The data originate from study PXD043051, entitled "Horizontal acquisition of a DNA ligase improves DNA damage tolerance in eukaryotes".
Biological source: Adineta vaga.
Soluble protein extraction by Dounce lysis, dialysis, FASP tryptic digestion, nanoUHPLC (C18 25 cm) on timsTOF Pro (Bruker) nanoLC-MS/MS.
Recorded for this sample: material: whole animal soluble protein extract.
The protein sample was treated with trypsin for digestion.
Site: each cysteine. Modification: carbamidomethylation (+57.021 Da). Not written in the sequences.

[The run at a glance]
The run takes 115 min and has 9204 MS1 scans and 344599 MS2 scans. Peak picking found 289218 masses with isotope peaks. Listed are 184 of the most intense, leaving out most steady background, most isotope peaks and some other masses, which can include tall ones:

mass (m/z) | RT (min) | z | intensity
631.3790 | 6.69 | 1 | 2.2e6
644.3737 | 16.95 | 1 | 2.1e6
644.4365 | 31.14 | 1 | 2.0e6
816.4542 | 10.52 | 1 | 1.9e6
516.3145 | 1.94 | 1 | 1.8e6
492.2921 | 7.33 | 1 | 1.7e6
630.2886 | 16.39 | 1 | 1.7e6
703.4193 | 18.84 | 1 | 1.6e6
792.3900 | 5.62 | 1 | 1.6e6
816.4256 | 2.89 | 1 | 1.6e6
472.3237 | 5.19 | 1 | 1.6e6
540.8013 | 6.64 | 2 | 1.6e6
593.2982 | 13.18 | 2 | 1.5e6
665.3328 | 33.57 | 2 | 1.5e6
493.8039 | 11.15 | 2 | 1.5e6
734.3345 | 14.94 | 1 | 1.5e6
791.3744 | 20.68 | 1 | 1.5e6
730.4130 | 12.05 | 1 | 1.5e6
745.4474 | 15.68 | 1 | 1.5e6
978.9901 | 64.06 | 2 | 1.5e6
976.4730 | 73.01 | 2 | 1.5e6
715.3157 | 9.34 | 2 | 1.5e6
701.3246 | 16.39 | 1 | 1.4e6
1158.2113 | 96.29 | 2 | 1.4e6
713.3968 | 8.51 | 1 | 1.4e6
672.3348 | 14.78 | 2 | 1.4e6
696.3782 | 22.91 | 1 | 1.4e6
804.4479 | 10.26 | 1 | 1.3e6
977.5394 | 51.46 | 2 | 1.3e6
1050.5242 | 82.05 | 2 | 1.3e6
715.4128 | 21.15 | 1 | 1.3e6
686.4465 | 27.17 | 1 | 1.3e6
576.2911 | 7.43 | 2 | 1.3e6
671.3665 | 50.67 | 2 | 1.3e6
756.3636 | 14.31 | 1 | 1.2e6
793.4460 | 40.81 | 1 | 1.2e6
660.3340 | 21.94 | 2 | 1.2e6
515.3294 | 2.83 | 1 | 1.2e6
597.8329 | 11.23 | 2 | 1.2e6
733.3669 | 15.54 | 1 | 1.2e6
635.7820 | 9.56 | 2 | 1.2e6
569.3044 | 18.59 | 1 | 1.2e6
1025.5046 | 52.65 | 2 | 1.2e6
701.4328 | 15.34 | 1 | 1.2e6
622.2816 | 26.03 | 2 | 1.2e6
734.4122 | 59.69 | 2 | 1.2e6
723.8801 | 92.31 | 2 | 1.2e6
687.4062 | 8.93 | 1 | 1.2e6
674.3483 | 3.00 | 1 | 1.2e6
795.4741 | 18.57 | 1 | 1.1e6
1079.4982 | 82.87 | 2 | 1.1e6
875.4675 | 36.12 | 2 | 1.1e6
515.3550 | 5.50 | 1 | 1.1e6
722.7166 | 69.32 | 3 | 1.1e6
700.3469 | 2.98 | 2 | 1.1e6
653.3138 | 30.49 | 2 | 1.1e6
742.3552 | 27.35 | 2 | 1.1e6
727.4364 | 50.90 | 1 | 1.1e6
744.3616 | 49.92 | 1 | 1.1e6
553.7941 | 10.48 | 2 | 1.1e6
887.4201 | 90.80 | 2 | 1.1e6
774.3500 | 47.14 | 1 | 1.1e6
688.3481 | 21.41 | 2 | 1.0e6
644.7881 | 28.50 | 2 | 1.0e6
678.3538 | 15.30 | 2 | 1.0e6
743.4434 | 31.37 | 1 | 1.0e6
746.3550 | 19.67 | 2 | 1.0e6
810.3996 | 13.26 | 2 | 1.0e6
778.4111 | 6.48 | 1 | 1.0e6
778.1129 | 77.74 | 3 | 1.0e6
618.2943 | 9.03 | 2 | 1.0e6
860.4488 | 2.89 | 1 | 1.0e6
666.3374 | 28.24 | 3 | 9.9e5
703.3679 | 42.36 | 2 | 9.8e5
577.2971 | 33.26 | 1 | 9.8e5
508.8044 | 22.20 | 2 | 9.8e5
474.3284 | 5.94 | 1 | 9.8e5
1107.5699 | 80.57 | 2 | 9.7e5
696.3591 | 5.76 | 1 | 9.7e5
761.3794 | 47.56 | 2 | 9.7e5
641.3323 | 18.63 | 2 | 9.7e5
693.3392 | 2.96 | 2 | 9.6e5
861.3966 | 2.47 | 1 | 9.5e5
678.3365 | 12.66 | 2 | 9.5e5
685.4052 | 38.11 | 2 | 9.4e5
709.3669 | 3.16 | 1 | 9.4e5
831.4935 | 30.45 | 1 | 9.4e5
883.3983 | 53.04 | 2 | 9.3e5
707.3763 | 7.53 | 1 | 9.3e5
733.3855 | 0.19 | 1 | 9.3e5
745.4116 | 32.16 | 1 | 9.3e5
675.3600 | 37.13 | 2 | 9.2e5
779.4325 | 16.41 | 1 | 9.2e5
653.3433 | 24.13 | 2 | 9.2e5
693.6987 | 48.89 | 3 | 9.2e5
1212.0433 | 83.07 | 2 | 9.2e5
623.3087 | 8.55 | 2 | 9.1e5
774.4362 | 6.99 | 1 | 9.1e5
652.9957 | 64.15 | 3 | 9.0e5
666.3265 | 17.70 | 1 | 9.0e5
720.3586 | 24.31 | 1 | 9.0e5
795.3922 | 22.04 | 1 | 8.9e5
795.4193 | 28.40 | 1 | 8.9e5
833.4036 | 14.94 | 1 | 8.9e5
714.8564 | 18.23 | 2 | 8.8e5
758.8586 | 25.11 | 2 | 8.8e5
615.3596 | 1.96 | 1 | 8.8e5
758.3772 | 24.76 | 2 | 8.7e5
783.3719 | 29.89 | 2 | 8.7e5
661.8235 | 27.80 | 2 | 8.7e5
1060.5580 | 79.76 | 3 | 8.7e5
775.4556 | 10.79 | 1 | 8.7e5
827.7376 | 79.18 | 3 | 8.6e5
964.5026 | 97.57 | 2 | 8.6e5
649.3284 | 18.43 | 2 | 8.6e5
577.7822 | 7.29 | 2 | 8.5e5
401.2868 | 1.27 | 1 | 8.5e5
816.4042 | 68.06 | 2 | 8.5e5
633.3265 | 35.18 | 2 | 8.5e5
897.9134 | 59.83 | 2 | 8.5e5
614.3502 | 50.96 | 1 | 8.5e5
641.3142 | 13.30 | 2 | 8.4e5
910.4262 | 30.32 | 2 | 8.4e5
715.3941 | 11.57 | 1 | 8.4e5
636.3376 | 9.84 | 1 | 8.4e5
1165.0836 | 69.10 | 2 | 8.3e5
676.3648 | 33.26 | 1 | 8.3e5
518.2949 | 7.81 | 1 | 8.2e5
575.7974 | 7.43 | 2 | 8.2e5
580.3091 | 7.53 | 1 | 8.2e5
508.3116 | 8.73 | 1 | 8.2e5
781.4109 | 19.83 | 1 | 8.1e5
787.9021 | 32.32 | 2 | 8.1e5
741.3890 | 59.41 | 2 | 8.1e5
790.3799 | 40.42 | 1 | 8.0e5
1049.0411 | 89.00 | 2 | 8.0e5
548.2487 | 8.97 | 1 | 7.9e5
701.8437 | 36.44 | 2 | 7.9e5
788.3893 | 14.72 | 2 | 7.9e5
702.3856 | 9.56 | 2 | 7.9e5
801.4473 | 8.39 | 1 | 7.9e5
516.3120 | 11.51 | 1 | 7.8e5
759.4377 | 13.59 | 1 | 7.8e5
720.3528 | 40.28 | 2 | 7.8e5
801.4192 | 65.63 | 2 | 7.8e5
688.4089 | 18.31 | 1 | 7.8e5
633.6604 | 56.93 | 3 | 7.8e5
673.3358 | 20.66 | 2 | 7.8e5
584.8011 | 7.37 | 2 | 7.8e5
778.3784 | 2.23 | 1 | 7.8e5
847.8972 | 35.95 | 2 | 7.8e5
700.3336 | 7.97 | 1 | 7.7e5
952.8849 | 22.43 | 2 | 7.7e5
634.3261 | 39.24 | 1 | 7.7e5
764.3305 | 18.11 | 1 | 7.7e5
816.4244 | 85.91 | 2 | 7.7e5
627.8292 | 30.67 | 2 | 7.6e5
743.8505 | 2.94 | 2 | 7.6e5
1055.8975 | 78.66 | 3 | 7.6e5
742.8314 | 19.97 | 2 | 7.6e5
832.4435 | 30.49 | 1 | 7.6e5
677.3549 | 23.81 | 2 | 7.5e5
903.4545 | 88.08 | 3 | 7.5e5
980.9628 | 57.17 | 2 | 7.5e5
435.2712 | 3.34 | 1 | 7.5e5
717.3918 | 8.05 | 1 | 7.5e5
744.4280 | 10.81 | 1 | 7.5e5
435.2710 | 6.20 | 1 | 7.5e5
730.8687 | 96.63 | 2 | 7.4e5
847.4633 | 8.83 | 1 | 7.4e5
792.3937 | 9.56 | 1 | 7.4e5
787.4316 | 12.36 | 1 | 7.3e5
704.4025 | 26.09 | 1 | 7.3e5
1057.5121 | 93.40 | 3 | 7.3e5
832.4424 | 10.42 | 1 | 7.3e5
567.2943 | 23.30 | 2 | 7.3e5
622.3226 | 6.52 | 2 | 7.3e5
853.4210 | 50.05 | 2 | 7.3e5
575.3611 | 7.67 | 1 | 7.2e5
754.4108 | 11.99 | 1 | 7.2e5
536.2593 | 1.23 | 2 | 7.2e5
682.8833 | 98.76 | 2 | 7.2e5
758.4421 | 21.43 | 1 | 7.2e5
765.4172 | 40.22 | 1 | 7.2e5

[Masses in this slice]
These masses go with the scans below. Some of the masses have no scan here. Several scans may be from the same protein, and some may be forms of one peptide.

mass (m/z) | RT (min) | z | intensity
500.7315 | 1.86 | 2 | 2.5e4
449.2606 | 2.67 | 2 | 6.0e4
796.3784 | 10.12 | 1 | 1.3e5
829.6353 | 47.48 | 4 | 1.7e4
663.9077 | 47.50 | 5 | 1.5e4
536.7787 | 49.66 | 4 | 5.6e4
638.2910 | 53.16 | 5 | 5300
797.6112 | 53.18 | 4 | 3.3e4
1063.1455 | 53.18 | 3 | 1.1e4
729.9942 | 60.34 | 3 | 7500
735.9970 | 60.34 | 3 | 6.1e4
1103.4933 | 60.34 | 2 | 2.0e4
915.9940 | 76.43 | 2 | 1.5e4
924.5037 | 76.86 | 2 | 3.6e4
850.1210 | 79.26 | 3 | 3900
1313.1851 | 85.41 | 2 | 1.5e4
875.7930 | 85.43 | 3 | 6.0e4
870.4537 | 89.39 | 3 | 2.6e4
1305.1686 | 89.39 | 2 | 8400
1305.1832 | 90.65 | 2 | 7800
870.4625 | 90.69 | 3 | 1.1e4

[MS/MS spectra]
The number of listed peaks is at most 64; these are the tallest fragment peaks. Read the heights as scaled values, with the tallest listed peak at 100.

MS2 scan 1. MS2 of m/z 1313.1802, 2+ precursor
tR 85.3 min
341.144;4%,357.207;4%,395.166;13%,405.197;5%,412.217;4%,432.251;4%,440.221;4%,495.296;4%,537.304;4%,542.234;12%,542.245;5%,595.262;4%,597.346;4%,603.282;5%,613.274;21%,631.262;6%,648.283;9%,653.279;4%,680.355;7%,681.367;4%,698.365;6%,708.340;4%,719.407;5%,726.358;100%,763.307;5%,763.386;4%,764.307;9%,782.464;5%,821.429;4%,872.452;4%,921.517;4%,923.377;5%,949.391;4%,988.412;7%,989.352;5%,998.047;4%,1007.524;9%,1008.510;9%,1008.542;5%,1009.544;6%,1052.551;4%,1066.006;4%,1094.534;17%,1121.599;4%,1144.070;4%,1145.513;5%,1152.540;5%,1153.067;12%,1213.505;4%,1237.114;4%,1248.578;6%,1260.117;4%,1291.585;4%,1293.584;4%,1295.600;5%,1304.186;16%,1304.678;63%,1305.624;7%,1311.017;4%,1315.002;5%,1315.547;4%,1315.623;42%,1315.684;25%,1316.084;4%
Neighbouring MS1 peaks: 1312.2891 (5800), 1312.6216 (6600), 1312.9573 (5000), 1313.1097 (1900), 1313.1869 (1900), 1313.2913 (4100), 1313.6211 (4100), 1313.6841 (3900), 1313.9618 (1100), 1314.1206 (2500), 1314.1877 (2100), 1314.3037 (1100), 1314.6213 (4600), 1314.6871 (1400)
Likeliest peptide: EHQFAIPAINVTSSSAINSVLEAAR (90%)
From: a variant or close relative of fructose-bisphosphate aldolase (XAT740_LOCUS37046, A0A815PTE9, Adineta ricciae)
Annotated peaks: 1304.678 (y13), 395.166 (b3), 542.234 (b4), 613.274 (b5), 726.358 (b6), 1007.524 (b9), 998.047 (y20-18^2), 595.262 (b5-18), 708.340 (b6-18), 1304.186 (p-18^2)
Probably co-isolated: CYGPGLDPQGVFLESPTEFTVDAK, 2+, precursor 1314.12. Ions: 648.283 (b6), 680.355 (y6), 763.307 (b7), 988.412 (b9), 1094.534 (y10)

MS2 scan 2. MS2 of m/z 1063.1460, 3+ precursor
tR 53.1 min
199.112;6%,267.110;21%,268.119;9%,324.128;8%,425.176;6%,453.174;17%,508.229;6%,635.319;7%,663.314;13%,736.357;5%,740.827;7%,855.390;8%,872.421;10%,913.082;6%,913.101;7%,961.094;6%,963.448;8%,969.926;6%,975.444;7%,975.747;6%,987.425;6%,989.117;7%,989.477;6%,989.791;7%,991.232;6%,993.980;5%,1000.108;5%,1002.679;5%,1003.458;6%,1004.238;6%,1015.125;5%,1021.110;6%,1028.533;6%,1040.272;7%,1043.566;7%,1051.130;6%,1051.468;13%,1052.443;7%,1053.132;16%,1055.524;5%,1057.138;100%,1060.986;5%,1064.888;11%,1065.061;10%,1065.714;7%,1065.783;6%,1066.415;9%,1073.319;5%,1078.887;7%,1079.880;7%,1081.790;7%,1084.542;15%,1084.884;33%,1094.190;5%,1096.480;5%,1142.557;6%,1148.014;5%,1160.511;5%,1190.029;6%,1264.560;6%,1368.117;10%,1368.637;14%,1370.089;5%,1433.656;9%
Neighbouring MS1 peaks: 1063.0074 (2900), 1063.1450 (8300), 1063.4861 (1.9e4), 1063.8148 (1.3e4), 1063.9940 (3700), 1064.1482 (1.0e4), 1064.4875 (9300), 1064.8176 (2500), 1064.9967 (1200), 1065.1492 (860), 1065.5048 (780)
Likeliest peptide: unknown

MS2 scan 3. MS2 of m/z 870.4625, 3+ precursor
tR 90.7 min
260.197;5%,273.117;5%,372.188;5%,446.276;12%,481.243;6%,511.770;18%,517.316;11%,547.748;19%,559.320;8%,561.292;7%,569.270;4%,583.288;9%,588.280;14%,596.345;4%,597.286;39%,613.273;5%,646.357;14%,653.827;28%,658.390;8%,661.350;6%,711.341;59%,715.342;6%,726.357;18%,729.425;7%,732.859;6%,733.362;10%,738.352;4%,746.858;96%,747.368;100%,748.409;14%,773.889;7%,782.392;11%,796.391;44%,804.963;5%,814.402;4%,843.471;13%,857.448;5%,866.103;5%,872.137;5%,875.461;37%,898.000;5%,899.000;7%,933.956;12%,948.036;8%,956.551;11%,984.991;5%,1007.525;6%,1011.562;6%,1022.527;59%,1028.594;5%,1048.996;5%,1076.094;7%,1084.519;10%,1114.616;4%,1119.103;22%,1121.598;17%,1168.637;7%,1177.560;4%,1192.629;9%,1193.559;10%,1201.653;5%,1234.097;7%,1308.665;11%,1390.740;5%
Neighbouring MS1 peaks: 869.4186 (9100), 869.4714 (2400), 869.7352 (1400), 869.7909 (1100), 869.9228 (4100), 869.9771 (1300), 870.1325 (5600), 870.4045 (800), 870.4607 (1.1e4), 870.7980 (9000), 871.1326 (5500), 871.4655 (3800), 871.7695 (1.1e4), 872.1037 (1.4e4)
Likeliest peptide: EHQFAIPAINVTSSSAINAVLEAAR (90%)
From: fructose-bisphosphate aldolase (XAT740_LOCUS37046, A0A815PTE9, Adineta ricciae)
Annotated peaks: 559.320 (y5), 658.390 (y6), 729.425 (y7), 843.471 (y8), 956.551 (y9), 1114.616 (y11), 1201.653 (y12), 613.273 (b5), 726.357 (b6), 1007.525 (b9), 561.292 (b10^2), 661.350 (b12^2)

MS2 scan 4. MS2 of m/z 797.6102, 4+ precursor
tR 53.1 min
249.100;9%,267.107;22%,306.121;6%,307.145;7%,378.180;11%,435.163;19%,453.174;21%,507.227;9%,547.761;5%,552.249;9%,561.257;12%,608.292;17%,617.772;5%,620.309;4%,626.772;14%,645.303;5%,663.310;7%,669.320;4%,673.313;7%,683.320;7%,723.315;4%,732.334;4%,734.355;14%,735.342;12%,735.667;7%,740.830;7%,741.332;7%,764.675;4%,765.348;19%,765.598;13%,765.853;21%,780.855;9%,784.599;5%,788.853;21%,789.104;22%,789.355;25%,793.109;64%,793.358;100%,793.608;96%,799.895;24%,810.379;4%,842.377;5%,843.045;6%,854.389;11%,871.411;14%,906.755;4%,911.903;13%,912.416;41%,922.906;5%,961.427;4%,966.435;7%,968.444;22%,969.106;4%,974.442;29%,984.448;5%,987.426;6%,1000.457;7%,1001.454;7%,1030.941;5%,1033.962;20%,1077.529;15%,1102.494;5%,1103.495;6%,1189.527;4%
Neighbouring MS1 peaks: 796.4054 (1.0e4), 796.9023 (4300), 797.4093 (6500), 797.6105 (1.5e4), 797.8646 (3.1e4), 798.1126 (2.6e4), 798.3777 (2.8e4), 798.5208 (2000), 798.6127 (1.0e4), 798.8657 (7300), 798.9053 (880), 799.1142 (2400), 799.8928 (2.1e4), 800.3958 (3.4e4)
Likeliest peptide: unassigned

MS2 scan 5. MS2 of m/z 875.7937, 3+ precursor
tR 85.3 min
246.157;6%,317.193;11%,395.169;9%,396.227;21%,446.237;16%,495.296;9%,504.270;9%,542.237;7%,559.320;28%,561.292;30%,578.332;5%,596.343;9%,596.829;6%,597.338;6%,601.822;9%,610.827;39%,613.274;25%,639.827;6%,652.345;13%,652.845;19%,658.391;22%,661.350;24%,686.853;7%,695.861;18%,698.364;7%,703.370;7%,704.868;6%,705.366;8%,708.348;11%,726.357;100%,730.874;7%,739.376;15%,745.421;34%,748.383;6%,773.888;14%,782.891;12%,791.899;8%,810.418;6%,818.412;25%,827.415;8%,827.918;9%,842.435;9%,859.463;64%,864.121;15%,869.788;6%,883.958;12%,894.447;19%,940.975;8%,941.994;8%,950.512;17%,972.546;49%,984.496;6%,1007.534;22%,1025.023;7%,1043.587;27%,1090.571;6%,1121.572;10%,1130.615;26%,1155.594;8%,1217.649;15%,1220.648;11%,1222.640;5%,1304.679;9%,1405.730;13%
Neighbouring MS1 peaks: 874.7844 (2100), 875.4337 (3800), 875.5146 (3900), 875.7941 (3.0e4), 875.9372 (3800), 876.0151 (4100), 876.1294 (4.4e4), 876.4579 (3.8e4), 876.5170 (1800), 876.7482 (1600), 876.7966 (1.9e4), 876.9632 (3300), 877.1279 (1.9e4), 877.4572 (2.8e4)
Same neutral mass as scan 1, in a different charge state and at about the same time. The peaks in common include that scan's b3, b4, b5, b6, b9 and y13.
Likeliest peptide: EHQFAIPAINVTSSSAINSVLEAAR (95%)
From: a variant or close relative of fructose-bisphosphate aldolase (XAT740_LOCUS37046, A0A815PTE9, Adineta ricciae)
Annotated peaks: 246.157 (y2), 317.193 (y3), 446.237 (y4), 559.320 (y5), 658.391 (y6), 745.421 (y7), 859.463 (y8), 972.546 (y9), 1043.587 (y10), 1130.615 (y11), 1217.649 (y12), 1304.679 (y13), 652.845 (y13^2), 1405.730 (y14), 703.370 (y14^2), 950.512 (y19^2), 395.169 (b3), 542.237 (b4), 613.274 (b5), 726.357 (b6), 894.447 (b8), 1007.534 (b9), 504.270 (b9^2), 1121.572 (b10), 561.292 (b10^2), 1220.648 (b11), 610.827 (b11^2), 661.350 (b12^2), 704.868 (b13^2), 748.383 (b14^2), 791.899 (b15^2), 827.415 (b16^2), 883.958 (b17^2), 940.975 (b18^2), 984.496 (b19^2), 1090.571 (b21^2), 842.435 (y8-17), 941.994 (y19-17^2), 708.348 (b6-18), 601.822 (b11-18^2), 652.345 (b12-18^2), 695.861 (b13-18^2), 739.376 (b14-18^2), 782.891 (b15-18^2), 818.412 (b16-18^2), 1025.023 (b20-18^2), 698.364 (a6), 869.788 (p-18^3), 396.227 (int(PAIN)), 495.296 (int(PAINV)), 596.343 (int(PAINVT)), 705.366 (b13^2 13C), 827.918 (b16^2 13C)

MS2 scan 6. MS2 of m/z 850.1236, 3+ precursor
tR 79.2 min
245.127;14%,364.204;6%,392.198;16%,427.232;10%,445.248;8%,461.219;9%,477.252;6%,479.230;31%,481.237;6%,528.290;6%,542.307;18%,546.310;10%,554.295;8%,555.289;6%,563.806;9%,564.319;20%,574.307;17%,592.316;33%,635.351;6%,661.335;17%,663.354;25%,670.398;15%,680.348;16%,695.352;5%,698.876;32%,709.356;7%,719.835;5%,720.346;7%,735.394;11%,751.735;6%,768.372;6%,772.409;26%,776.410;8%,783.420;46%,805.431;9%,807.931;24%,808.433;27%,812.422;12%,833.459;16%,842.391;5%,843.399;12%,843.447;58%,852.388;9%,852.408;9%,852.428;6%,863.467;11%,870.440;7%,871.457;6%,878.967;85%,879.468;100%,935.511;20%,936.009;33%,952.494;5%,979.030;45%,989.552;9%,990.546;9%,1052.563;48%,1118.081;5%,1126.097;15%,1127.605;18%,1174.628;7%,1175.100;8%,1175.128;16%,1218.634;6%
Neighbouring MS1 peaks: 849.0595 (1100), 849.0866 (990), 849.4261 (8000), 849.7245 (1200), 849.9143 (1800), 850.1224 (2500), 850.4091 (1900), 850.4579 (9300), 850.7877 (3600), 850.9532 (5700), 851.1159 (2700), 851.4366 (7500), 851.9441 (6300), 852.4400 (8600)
Likeliest peptide: ISPFFSIAAAFGNVHGVYKPGNVR (99%)
From: a variant or close relative of fructose-bisphosphate aldolase (XAT740_LOCUS37046, A0A815PTE9, Adineta ricciae)
Annotated peaks: 542.307 (y5), 670.398 (y6), 833.459 (y7), 989.552 (y9), 563.806 (y10^2), 698.876 (y13^2), 772.409 (y14^2), 807.931 (y15^2), 843.447 (y16^2), 878.967 (y17^2), 935.511 (y18^2), 979.030 (y19^2), 1126.097 (y21^2), 1174.628 (y22^2), 783.420 (y22^3), 812.422 (y23^3), 445.248 (b4), 592.316 (b5), 863.467 (b8), 1052.563 (b20^2), 555.289 (y10-17^2), 870.440 (y17-17^2), 427.232 (b4-18), 574.307 (b5-18), 661.335 (b6-18), 564.319 (a5), 245.127 (int(PF)), 392.198 (int(PFF)), 479.230 (int(SPFF)), 663.354 (int(PFFSIA)), 808.433 (y15^2 13C), 879.468 (y17^2 13C), 936.009 (y18^2 13C), 1175.128 (y22^2 13C)

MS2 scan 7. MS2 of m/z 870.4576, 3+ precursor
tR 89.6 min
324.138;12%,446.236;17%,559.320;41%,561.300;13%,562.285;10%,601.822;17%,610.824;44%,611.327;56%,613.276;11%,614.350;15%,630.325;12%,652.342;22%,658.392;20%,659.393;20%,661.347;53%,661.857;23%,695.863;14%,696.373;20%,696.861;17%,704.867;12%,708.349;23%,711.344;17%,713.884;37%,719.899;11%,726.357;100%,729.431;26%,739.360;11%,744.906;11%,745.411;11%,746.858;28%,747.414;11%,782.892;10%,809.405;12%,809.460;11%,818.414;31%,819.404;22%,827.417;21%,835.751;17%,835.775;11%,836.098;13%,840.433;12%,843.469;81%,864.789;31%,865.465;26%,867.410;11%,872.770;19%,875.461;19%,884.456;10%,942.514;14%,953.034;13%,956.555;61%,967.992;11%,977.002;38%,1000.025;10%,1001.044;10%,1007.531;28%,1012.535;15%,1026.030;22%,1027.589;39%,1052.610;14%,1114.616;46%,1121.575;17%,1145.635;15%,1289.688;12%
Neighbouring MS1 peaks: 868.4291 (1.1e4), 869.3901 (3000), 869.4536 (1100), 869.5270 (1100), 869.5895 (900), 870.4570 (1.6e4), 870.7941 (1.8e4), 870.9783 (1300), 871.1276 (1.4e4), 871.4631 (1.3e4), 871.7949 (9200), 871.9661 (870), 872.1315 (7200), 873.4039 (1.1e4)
The same precursor as scan 3. Shared peaks include that scan's b9, b12^2, y5, y6, y7, y8, y9 and y11.
Likeliest peptide: EHQFAIPAINVTSSSAINAVLEAAR (99%)
From: fructose-bisphosphate aldolase (XAT740_LOCUS37046, A0A815PTE9, Adineta ricciae)
Annotated peaks: 446.236 (y4), 559.320 (y5), 658.392 (y6), 729.431 (y7), 843.469 (y8), 956.555 (y9), 1027.589 (y10), 1114.616 (y11), 744.906 (y15^2), 942.514 (y19^2), 613.276 (b5), 726.357 (b6), 1007.531 (b9), 1121.575 (b10), 610.824 (b11^2), 661.347 (b12^2), 704.867 (b13^2), 827.417 (b16^2), 1026.030 (b20^2), 708.349 (b6-18), 601.822 (b11-18^2), 652.342 (b12-18^2), 695.863 (b13-18^2), 782.892 (b15-18^2), 818.414 (b16-18^2), 967.992 (b19-17^2), 864.789 (p-17^3), 611.327 (b11^2 13C), 745.411 (y15^2 13C)

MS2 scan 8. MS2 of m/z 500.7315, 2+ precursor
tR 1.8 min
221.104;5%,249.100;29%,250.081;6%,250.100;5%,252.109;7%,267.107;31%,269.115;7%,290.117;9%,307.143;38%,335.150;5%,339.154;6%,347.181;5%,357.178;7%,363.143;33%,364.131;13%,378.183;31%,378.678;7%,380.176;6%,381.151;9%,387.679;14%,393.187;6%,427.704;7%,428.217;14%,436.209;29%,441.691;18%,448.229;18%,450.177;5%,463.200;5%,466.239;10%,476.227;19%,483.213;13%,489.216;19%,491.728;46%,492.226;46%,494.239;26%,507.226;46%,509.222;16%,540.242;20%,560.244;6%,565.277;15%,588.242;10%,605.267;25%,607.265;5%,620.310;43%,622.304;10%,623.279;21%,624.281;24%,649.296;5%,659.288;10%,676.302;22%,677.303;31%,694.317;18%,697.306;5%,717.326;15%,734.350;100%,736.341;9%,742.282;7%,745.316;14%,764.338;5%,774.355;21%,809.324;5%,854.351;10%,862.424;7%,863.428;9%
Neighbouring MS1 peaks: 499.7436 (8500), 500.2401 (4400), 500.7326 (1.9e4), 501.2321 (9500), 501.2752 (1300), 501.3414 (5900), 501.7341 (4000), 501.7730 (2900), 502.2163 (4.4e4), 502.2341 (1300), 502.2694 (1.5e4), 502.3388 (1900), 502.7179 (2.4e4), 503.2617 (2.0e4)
Likeliest peptide: no confident match

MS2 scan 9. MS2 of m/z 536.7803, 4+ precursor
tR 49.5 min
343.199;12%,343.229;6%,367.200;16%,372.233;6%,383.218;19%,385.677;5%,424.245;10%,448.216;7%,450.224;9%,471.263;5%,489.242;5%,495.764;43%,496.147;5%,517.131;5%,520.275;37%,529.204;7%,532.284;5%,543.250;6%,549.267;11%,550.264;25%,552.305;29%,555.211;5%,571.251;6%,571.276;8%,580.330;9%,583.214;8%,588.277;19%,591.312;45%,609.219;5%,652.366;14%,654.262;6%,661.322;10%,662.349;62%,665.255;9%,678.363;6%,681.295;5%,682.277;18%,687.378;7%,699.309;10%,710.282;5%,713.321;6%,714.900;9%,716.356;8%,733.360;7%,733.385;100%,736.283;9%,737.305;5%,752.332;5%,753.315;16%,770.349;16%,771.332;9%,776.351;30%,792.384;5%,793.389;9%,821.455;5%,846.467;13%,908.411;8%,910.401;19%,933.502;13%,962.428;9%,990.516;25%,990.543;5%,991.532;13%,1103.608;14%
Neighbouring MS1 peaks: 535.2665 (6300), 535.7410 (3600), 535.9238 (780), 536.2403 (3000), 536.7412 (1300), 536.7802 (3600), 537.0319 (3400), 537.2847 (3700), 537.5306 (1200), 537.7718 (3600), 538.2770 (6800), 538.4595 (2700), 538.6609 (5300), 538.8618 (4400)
Likeliest peptide: unidentified

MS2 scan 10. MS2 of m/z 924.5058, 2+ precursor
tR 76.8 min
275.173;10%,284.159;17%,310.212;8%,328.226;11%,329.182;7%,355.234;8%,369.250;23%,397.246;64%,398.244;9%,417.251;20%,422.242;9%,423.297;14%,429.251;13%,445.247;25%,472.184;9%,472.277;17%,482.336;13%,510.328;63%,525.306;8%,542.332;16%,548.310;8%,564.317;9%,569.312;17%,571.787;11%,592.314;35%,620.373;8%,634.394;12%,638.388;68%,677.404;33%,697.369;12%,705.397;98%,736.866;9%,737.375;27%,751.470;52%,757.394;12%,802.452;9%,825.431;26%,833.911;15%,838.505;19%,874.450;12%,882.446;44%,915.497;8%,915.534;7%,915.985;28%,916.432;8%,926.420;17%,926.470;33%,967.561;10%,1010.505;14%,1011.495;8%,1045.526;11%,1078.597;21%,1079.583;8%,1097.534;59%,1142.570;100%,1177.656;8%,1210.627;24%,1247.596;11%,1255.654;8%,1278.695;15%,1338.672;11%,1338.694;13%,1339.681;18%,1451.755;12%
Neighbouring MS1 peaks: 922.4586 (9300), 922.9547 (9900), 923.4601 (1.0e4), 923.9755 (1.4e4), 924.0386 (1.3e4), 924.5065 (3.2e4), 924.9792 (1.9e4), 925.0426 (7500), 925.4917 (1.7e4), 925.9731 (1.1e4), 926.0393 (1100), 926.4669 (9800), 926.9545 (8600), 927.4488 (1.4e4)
Likeliest peptide: SPVIIQISQGGAQFFAGK (99%)
From: fructose-bisphosphate aldolase (XAT740_LOCUS37046, A0A815PTE9, Adineta ricciae)
Annotated peaks: 275.173 (y3), 422.242 (y4), 569.312 (y5), 697.369 (y6), 825.431 (y8), 882.446 (y9), 1010.505 (y10), 1097.534 (y11), 1210.627 (y12), 1338.672 (y13), 1451.755 (y14), 284.159 (b3), 397.246 (b4), 510.328 (b5), 638.388 (b6), 751.470 (b7), 838.505 (b8), 620.373 (b6-18), 369.250 (a4), 482.336 (a5), 915.497 (p-18^2), 915.985 (p-17^2), 310.212 (int(PVI)), 329.182 (int(QIS)), 355.234 (int(IIQ)), 423.297 (int(PVII)), 1339.681 (y13 13C)

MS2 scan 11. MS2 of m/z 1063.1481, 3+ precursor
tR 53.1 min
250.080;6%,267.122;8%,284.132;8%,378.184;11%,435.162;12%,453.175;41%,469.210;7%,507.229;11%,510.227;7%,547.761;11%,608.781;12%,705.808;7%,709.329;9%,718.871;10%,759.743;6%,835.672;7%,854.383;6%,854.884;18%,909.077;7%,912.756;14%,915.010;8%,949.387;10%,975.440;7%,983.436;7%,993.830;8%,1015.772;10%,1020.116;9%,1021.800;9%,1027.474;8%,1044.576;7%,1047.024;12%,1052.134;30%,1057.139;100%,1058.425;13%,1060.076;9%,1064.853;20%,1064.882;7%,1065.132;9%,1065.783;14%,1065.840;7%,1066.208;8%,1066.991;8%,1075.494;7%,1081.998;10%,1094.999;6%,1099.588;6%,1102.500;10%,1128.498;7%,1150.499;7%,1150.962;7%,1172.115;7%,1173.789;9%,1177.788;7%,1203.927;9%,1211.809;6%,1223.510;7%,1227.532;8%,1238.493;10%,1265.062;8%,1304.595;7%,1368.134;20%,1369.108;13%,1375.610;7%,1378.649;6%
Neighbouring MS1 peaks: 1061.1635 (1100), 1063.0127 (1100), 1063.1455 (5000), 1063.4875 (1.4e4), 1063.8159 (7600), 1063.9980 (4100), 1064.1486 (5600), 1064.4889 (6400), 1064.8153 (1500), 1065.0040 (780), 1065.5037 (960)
Likeliest peptide: no peptide assigned

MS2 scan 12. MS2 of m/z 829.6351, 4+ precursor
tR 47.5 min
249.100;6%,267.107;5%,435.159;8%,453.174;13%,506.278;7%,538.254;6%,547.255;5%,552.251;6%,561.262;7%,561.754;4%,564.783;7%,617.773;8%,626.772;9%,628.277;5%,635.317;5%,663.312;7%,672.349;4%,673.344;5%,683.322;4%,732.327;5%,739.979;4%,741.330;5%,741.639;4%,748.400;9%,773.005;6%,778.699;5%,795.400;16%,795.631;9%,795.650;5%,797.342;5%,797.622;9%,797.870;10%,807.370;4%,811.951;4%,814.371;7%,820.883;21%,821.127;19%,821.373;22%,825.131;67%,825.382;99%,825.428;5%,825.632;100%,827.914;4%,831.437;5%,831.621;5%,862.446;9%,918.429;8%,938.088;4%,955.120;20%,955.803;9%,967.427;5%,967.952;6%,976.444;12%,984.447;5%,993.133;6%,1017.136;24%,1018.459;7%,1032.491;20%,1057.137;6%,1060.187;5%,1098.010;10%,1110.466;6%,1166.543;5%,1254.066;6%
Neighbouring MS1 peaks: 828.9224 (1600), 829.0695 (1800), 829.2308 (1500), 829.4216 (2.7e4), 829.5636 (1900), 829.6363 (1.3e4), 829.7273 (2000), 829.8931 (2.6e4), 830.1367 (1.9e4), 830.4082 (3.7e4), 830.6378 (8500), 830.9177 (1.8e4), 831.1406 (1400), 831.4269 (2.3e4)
Likeliest peptide: unassigned

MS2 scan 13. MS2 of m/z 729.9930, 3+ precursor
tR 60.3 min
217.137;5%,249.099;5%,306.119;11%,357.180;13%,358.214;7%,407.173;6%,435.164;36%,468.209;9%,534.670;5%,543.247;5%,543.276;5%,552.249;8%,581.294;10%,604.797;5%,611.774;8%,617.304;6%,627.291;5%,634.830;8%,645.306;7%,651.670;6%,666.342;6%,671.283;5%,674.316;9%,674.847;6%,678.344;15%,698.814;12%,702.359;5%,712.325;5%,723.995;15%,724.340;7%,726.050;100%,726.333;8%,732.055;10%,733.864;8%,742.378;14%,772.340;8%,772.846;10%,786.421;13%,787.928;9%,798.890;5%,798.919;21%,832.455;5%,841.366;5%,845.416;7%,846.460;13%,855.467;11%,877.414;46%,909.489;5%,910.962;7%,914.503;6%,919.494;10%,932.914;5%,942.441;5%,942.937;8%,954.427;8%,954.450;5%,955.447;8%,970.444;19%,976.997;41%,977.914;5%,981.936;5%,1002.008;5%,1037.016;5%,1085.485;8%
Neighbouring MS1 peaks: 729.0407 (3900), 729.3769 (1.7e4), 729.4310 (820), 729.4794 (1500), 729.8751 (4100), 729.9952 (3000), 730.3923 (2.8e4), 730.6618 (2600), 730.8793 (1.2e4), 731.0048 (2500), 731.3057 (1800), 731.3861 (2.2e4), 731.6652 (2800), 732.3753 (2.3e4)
Likeliest peptide: [Gln->pyro-Glu]-QHGEPLFSSHMLDFSEESK (99%)
From: a variant or close relative of fructose-bisphosphate aldolase (XAT740_LOCUS37046, A0A815PTE9, Adineta ricciae)
Annotated peaks: 726.333 (y6), 841.366 (y7), 954.450 (y8), 1085.485 (y9), 543.247 (y9^2), 611.774 (y10^2), 698.814 (y12^2), 772.340 (y13^2), 877.414 (y15^2), 970.444 (y17^2), 249.099 (b2), 306.119 (b3), 435.164 (b4), 645.306 (b6), 552.249 (b10^2), 674.316 (b12^2), 977.914 (b17^2), 932.914 (y16-18^2), 627.291 (b6-18), 617.304 (a6), 723.995 (p-18^3), 358.214 (int(PLF)), 772.846 (y13^2 13C)

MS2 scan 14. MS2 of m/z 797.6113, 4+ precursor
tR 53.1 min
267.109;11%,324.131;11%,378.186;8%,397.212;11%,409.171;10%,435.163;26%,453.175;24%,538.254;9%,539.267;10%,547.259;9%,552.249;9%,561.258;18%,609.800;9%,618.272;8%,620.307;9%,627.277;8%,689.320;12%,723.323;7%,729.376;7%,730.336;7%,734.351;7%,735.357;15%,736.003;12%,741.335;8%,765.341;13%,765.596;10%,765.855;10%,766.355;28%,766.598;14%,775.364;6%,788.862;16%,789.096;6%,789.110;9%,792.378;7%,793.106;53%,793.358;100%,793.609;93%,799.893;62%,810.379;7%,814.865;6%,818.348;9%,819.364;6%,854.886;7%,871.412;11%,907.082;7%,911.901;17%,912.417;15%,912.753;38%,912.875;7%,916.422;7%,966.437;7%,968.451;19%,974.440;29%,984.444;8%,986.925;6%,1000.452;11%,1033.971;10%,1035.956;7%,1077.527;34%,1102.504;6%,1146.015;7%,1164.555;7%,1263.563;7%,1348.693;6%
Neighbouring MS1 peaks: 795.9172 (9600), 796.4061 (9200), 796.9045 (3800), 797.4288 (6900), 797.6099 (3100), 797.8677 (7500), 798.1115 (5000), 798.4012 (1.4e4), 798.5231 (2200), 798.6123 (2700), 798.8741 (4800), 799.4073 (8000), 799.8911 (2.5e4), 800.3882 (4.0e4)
Likeliest peptide: not identified

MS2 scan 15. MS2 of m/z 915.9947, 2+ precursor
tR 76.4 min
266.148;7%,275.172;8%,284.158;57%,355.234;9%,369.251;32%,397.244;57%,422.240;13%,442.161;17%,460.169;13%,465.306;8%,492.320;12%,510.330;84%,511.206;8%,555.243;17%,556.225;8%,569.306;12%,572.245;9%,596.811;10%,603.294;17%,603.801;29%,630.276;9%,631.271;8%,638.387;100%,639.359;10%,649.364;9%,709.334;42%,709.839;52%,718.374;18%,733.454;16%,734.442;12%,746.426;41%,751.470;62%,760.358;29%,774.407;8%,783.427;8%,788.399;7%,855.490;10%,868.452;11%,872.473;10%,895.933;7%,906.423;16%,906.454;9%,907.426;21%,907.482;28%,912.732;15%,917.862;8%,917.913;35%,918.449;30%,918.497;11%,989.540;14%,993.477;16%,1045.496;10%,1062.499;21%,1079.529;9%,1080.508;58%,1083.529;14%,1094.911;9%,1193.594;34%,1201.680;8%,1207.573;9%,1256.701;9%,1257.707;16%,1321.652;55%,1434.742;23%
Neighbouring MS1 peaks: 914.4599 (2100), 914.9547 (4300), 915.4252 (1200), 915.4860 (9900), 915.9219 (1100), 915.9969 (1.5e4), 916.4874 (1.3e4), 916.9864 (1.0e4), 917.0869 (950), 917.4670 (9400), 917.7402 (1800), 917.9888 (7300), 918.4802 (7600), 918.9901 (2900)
Likeliest peptide: SPVIIQISQ[Ammonia-loss]GGAQFFAGK (45%) / SPVIIQISQGGAQ[Ammonia-loss]FFAGK (25%)
The site of the modification is ambiguous.
From: fructose-bisphosphate aldolase (XAT740_LOCUS37046, A0A815PTE9, Adineta ricciae), if the peptide is right
Annotated peaks for the first candidate: 275.172 (y3), 422.240 (y4), 569.306 (y5), 993.477 (y10), 1080.508 (y11), 1193.594 (y12), 1321.652 (y13), 1434.742 (y14), 774.407 (y15^2), 872.473 (y17^2), 284.158 (b3), 397.244 (b4), 510.330 (b5), 638.387 (b6), 751.470 (b7), 1062.499 (y11-18), 266.148 (b3-18), 492.320 (b5-18), 733.454 (b7-18), 734.442 (b7-17), 369.251 (a4), 907.482 (p-17^2), 355.234 (int(IIQ))

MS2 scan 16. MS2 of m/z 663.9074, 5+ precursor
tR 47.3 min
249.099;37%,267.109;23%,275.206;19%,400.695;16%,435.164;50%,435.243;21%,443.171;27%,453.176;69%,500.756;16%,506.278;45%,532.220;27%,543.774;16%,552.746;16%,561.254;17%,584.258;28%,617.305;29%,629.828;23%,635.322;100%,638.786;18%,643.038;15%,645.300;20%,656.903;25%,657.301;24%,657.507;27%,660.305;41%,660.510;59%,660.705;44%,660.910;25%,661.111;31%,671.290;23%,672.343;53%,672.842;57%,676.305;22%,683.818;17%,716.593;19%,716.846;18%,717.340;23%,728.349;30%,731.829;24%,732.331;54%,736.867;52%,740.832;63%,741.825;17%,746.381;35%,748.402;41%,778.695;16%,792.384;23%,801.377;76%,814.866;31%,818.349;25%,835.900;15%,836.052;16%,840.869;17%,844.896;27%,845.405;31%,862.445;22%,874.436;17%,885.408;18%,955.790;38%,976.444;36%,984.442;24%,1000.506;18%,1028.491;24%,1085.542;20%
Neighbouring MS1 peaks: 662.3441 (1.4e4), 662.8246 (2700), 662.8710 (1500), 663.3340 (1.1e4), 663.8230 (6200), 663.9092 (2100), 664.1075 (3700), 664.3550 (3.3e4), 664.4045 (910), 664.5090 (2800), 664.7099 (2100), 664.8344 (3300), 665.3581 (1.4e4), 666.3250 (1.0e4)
Likeliest peptide: unknown

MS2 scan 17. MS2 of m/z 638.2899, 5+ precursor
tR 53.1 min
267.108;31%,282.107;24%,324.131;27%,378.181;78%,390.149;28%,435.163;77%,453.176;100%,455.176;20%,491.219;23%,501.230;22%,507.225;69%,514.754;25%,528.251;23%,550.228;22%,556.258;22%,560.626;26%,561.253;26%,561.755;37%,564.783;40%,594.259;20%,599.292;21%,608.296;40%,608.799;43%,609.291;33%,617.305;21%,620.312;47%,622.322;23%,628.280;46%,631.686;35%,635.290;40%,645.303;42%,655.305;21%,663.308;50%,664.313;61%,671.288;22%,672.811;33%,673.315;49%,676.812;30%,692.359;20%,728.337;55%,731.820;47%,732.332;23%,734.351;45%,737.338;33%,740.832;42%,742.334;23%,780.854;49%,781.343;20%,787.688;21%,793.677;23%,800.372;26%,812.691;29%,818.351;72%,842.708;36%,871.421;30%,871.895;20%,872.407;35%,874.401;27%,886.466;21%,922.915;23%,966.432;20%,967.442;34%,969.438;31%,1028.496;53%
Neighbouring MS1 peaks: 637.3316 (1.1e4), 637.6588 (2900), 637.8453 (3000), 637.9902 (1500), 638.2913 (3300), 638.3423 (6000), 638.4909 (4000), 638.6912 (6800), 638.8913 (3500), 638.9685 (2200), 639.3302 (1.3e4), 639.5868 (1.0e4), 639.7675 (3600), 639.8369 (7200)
Likeliest peptide: none found

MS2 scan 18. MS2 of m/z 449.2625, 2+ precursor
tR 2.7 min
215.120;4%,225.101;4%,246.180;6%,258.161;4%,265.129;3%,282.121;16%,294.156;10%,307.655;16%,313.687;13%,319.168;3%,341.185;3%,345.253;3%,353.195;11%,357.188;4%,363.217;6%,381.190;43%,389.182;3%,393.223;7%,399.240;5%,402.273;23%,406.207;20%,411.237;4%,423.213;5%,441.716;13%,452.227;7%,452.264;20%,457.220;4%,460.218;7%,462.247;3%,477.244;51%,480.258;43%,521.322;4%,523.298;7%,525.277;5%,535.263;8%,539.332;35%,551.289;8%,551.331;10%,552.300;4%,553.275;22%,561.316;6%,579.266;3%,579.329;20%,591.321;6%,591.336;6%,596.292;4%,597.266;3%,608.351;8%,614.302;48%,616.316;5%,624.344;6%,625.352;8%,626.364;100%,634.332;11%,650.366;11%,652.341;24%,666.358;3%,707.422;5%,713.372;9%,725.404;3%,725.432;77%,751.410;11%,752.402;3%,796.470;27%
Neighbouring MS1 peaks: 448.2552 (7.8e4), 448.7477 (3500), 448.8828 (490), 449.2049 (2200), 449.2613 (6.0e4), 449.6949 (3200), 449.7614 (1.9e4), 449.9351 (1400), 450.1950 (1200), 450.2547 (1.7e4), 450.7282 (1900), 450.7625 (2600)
Likeliest peptide: TAVSHGVVK (99%)
From: a variant or close relative of fructose-bisphosphate aldolase (XAT740_LOCUS37046, A0A815PTE9, Adineta ricciae)
Annotated peaks: 246.180 (y2), 345.253 (y3), 402.273 (y4), 539.332 (y5), 626.364 (y6), 313.687 (y6^2), 725.432 (y7), 363.217 (y7^2), 796.470 (y8), 553.275 (b6), 652.341 (b7), 751.410 (b8), 608.351 (y6-18), 707.422 (y7-18), 341.185 (b4-18), 535.263 (b6-18), 634.332 (b7-18), 525.277 (a6), 624.344 (a7), 225.101 (int(SH)), 282.121 (int(SHG)), 294.156 (int(HGV)), 381.190 (int(VSHG)), 393.223 (int(HGVV))
Probably co-isolated: WVHASSGR, 2+, precursor 450.23. Ions: 406.207 (y4), 423.213 (b3), 477.244 (y5), 614.302 (y6), 713.372 (y7)

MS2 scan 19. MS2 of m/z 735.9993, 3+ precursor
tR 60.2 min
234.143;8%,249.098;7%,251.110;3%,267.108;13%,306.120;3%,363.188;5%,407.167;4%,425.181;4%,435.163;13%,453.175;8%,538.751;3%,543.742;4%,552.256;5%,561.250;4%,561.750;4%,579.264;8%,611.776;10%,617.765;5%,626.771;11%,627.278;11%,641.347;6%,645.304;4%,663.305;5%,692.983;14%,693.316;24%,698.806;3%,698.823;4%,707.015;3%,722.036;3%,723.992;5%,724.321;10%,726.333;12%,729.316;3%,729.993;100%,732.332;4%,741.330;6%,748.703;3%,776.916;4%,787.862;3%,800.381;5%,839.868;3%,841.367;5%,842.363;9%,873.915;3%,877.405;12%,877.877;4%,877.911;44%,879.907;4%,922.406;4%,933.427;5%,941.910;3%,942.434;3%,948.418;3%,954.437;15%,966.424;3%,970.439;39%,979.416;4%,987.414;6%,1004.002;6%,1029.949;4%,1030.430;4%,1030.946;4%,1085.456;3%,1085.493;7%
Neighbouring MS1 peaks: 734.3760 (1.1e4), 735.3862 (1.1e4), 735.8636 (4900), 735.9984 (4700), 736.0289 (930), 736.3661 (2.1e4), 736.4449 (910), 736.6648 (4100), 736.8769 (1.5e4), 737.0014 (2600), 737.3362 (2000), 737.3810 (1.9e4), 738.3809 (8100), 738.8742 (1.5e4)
Likeliest peptide: EHGEPLFSSHMLDFSEESK (99%)
From: a variant or close relative of fructose-bisphosphate aldolase (XAT740_LOCUS37046, A0A815PTE9, Adineta ricciae)
Annotated peaks: 234.143 (y2), 363.188 (y3), 579.264 (y5), 726.333 (y6), 841.367 (y7), 954.437 (y8), 1085.493 (y9), 611.776 (y10^2), 698.806 (y12^2), 877.405 (y15^2), 970.439 (y17^2), 692.983 (y18^3), 267.108 (b2), 453.175 (b4), 663.305 (b6), 561.250 (b10^2), 626.771 (b11^2), 922.406 (b16^2), 1030.430 (b18^2), 933.427 (y16-17^2), 1029.949 (y18-18^2), 249.098 (b2-18), 306.120 (b3-18), 435.163 (b4-18), 645.304 (b6-18), 966.424 (b9-18), 552.256 (b10-18^2), 617.765 (b11-18^2), 729.993 (p-18^3), 561.750 (b10^2 13C), 627.278 (b11^2 13C), 693.316 (y18^3 13C)

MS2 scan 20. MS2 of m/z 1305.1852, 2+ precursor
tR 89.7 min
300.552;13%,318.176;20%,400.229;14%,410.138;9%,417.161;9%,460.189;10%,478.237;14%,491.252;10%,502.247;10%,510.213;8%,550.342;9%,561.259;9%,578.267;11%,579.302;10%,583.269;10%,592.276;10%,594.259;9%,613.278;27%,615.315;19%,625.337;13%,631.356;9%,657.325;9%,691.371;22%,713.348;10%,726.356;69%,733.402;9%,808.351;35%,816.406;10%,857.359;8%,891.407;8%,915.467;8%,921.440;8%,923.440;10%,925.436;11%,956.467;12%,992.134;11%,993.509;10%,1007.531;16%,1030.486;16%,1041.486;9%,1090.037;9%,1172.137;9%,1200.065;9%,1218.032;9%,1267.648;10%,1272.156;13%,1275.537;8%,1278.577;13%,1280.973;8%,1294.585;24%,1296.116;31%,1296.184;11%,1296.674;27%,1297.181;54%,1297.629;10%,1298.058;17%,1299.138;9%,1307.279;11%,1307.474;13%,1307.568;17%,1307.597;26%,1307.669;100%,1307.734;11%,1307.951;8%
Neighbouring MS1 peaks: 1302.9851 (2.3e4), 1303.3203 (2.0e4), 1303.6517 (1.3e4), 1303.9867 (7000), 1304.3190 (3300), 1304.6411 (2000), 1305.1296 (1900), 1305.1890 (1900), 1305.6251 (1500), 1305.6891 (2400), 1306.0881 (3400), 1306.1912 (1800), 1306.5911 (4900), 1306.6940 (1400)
Same neutral mass as scan 7, in a different charge state and at about the same time. Shared peaks include that scan's b5, b6 and b9.
Likeliest peptide: EHQFAIPAINVTSSSAINAVLEAAR (55%)
From: fructose-bisphosphate aldolase (XAT740_LOCUS37046, A0A815PTE9, Adineta ricciae), if the peptide is right
Annotated peaks: 1172.137 (y23^2), 613.278 (b5), 726.356 (b6), 1007.531 (b9), 1296.184 (p-18^2), 1296.674 (p-17^2), 1297.181 (p-17^2 13C)

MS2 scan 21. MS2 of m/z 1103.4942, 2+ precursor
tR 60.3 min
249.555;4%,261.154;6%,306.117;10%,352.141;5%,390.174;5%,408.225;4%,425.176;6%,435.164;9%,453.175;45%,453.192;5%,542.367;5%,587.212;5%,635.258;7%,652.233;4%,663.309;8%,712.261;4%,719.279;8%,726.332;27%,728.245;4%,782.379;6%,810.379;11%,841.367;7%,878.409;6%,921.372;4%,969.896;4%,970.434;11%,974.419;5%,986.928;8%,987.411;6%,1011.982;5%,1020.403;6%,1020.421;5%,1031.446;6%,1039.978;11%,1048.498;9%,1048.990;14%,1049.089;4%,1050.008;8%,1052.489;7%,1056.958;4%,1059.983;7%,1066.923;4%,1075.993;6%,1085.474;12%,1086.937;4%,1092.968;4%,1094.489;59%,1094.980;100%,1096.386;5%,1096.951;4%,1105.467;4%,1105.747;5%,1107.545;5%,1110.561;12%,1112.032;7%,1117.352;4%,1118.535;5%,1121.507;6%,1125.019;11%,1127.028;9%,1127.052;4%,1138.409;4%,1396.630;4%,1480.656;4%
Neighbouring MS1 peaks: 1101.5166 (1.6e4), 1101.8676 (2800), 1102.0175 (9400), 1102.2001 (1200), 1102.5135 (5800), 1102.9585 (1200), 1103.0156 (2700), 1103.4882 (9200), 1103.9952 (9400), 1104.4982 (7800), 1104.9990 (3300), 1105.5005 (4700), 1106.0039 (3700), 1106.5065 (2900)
Same neutral mass as scan 19, at another charge and at about the same time. Recurring here: that scan's b4, b6, y6, y7, y9 and y17^2.
Likeliest peptide: EHGEPLFSSHMLDFSEESK (90%)
From: a variant or close relative of fructose-bisphosphate aldolase (XAT740_LOCUS37046, A0A815PTE9, Adineta ricciae)
Annotated peaks: 726.332 (y6), 841.367 (y7), 1085.474 (y9), 1396.630 (y12), 970.434 (y17^2), 453.175 (b4), 663.309 (b6), 810.379 (b7), 1121.507 (b10), 1480.656 (b13), 986.928 (b17^2), 306.117 (b3-18), 435.164 (b4-18), 425.176 (a4), 1094.489 (p-18^2), 1094.980 (p-17^2)

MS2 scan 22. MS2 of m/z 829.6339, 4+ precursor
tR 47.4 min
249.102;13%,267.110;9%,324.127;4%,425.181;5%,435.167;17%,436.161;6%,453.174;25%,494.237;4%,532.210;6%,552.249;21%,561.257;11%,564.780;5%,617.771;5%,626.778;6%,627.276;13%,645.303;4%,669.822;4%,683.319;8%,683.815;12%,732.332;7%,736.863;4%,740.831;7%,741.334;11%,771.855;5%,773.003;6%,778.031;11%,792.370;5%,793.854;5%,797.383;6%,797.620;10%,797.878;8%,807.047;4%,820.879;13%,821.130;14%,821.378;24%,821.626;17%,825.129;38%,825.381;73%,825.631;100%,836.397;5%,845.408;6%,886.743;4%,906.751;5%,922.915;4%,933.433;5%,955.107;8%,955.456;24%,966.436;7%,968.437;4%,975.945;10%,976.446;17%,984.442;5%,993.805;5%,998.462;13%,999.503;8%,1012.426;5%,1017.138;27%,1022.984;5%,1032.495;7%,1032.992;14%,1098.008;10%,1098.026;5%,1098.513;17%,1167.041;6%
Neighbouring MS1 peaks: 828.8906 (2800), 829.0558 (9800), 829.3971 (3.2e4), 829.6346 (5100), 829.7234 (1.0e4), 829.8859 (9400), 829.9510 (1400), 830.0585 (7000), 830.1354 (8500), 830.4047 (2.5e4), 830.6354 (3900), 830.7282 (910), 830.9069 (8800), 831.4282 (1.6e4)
Likeliest peptide: unassigned

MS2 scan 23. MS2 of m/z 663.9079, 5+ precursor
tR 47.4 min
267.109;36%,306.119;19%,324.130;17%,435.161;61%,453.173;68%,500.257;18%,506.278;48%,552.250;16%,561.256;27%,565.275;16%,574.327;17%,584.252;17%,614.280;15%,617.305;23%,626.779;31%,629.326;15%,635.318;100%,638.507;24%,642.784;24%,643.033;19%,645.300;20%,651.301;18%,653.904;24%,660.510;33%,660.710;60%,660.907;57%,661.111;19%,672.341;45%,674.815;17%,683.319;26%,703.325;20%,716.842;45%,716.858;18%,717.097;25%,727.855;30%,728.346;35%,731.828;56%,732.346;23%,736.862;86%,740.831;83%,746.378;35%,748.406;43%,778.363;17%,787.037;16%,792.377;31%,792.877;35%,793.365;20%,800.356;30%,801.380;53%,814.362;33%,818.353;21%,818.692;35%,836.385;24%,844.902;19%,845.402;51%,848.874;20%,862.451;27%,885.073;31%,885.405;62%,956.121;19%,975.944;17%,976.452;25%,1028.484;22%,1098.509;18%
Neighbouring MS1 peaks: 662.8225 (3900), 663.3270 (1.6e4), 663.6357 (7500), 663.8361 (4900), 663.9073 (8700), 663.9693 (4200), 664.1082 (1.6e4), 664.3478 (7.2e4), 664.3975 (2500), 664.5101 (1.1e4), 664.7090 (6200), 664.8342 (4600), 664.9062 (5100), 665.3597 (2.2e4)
Likeliest peptide: unidentified

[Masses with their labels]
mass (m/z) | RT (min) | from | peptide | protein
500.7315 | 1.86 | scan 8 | unknown | -
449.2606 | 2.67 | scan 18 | TAVSHGVVK | a variant or close relative of fructose-bisphosphate aldolase (A0A815PTE9)
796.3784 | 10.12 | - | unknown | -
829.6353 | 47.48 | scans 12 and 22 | unknown | -
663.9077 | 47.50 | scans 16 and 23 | unknown | -
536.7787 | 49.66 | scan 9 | unknown | -
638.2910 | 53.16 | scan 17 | unknown | -
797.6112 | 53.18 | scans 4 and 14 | unknown | -
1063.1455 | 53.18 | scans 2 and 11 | unknown | -
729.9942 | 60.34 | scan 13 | [Gln->pyro-Glu]-QHGEPLFSSHMLDFSEESK | a variant or close relative of fructose-bisphosphate aldolase (A0A815PTE9)
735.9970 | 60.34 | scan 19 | EHGEPLFSSHMLDFSEESK | a variant or close relative of fructose-bisphosphate aldolase (A0A815PTE9)
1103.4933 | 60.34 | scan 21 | EHGEPLFSSHMLDFSEESK | a variant or close relative of fructose-bisphosphate aldolase (A0A815PTE9)
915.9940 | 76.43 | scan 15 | SPVIIQISQ[Ammonia-loss]GGAQFFAGK (only a guess) | fructose-bisphosphate aldolase (A0A815PTE9), if the peptide is right
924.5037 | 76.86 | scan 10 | SPVIIQISQGGAQFFAGK | fructose-bisphosphate aldolase (A0A815PTE9)
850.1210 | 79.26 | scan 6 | ISPFFSIAAAFGNVHGVYKPGNVR | a variant or close relative of fructose-bisphosphate aldolase (A0A815PTE9)
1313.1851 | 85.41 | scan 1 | EHQFAIPAINVTSSSAINSVLEAAR | a variant or close relative of fructose-bisphosphate aldolase (A0A815PTE9)
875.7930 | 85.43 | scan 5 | EHQFAIPAINVTSSSAINSVLEAAR | a variant or close relative of fructose-bisphosphate aldolase (A0A815PTE9)
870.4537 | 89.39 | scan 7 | EHQFAIPAINVTSSSAINAVLEAAR | fructose-bisphosphate aldolase (A0A815PTE9)
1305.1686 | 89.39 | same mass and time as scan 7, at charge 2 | EHQFAIPAINVTSSSAINAVLEAAR | fructose-bisphosphate aldolase (A0A815PTE9)
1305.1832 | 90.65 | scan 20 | EHQFAIPAINVTSSSAINAVLEAAR (uncertain) | fructose-bisphosphate aldolase (A0A815PTE9), if the peptide is right
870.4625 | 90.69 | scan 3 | EHQFAIPAINVTSSSAINAVLEAAR | fructose-bisphosphate aldolase (A0A815PTE9)

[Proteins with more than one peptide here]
- Scans 1, 3, 5, 6, 7, 10, 13, 18, 19 and 21: 7 peptides of fructose-bisphosphate aldolase (XAT740_LOCUS37046, A0A815PTE9, Adineta ricciae) or of its close relatives. Scans 15 and 20 may belong here too.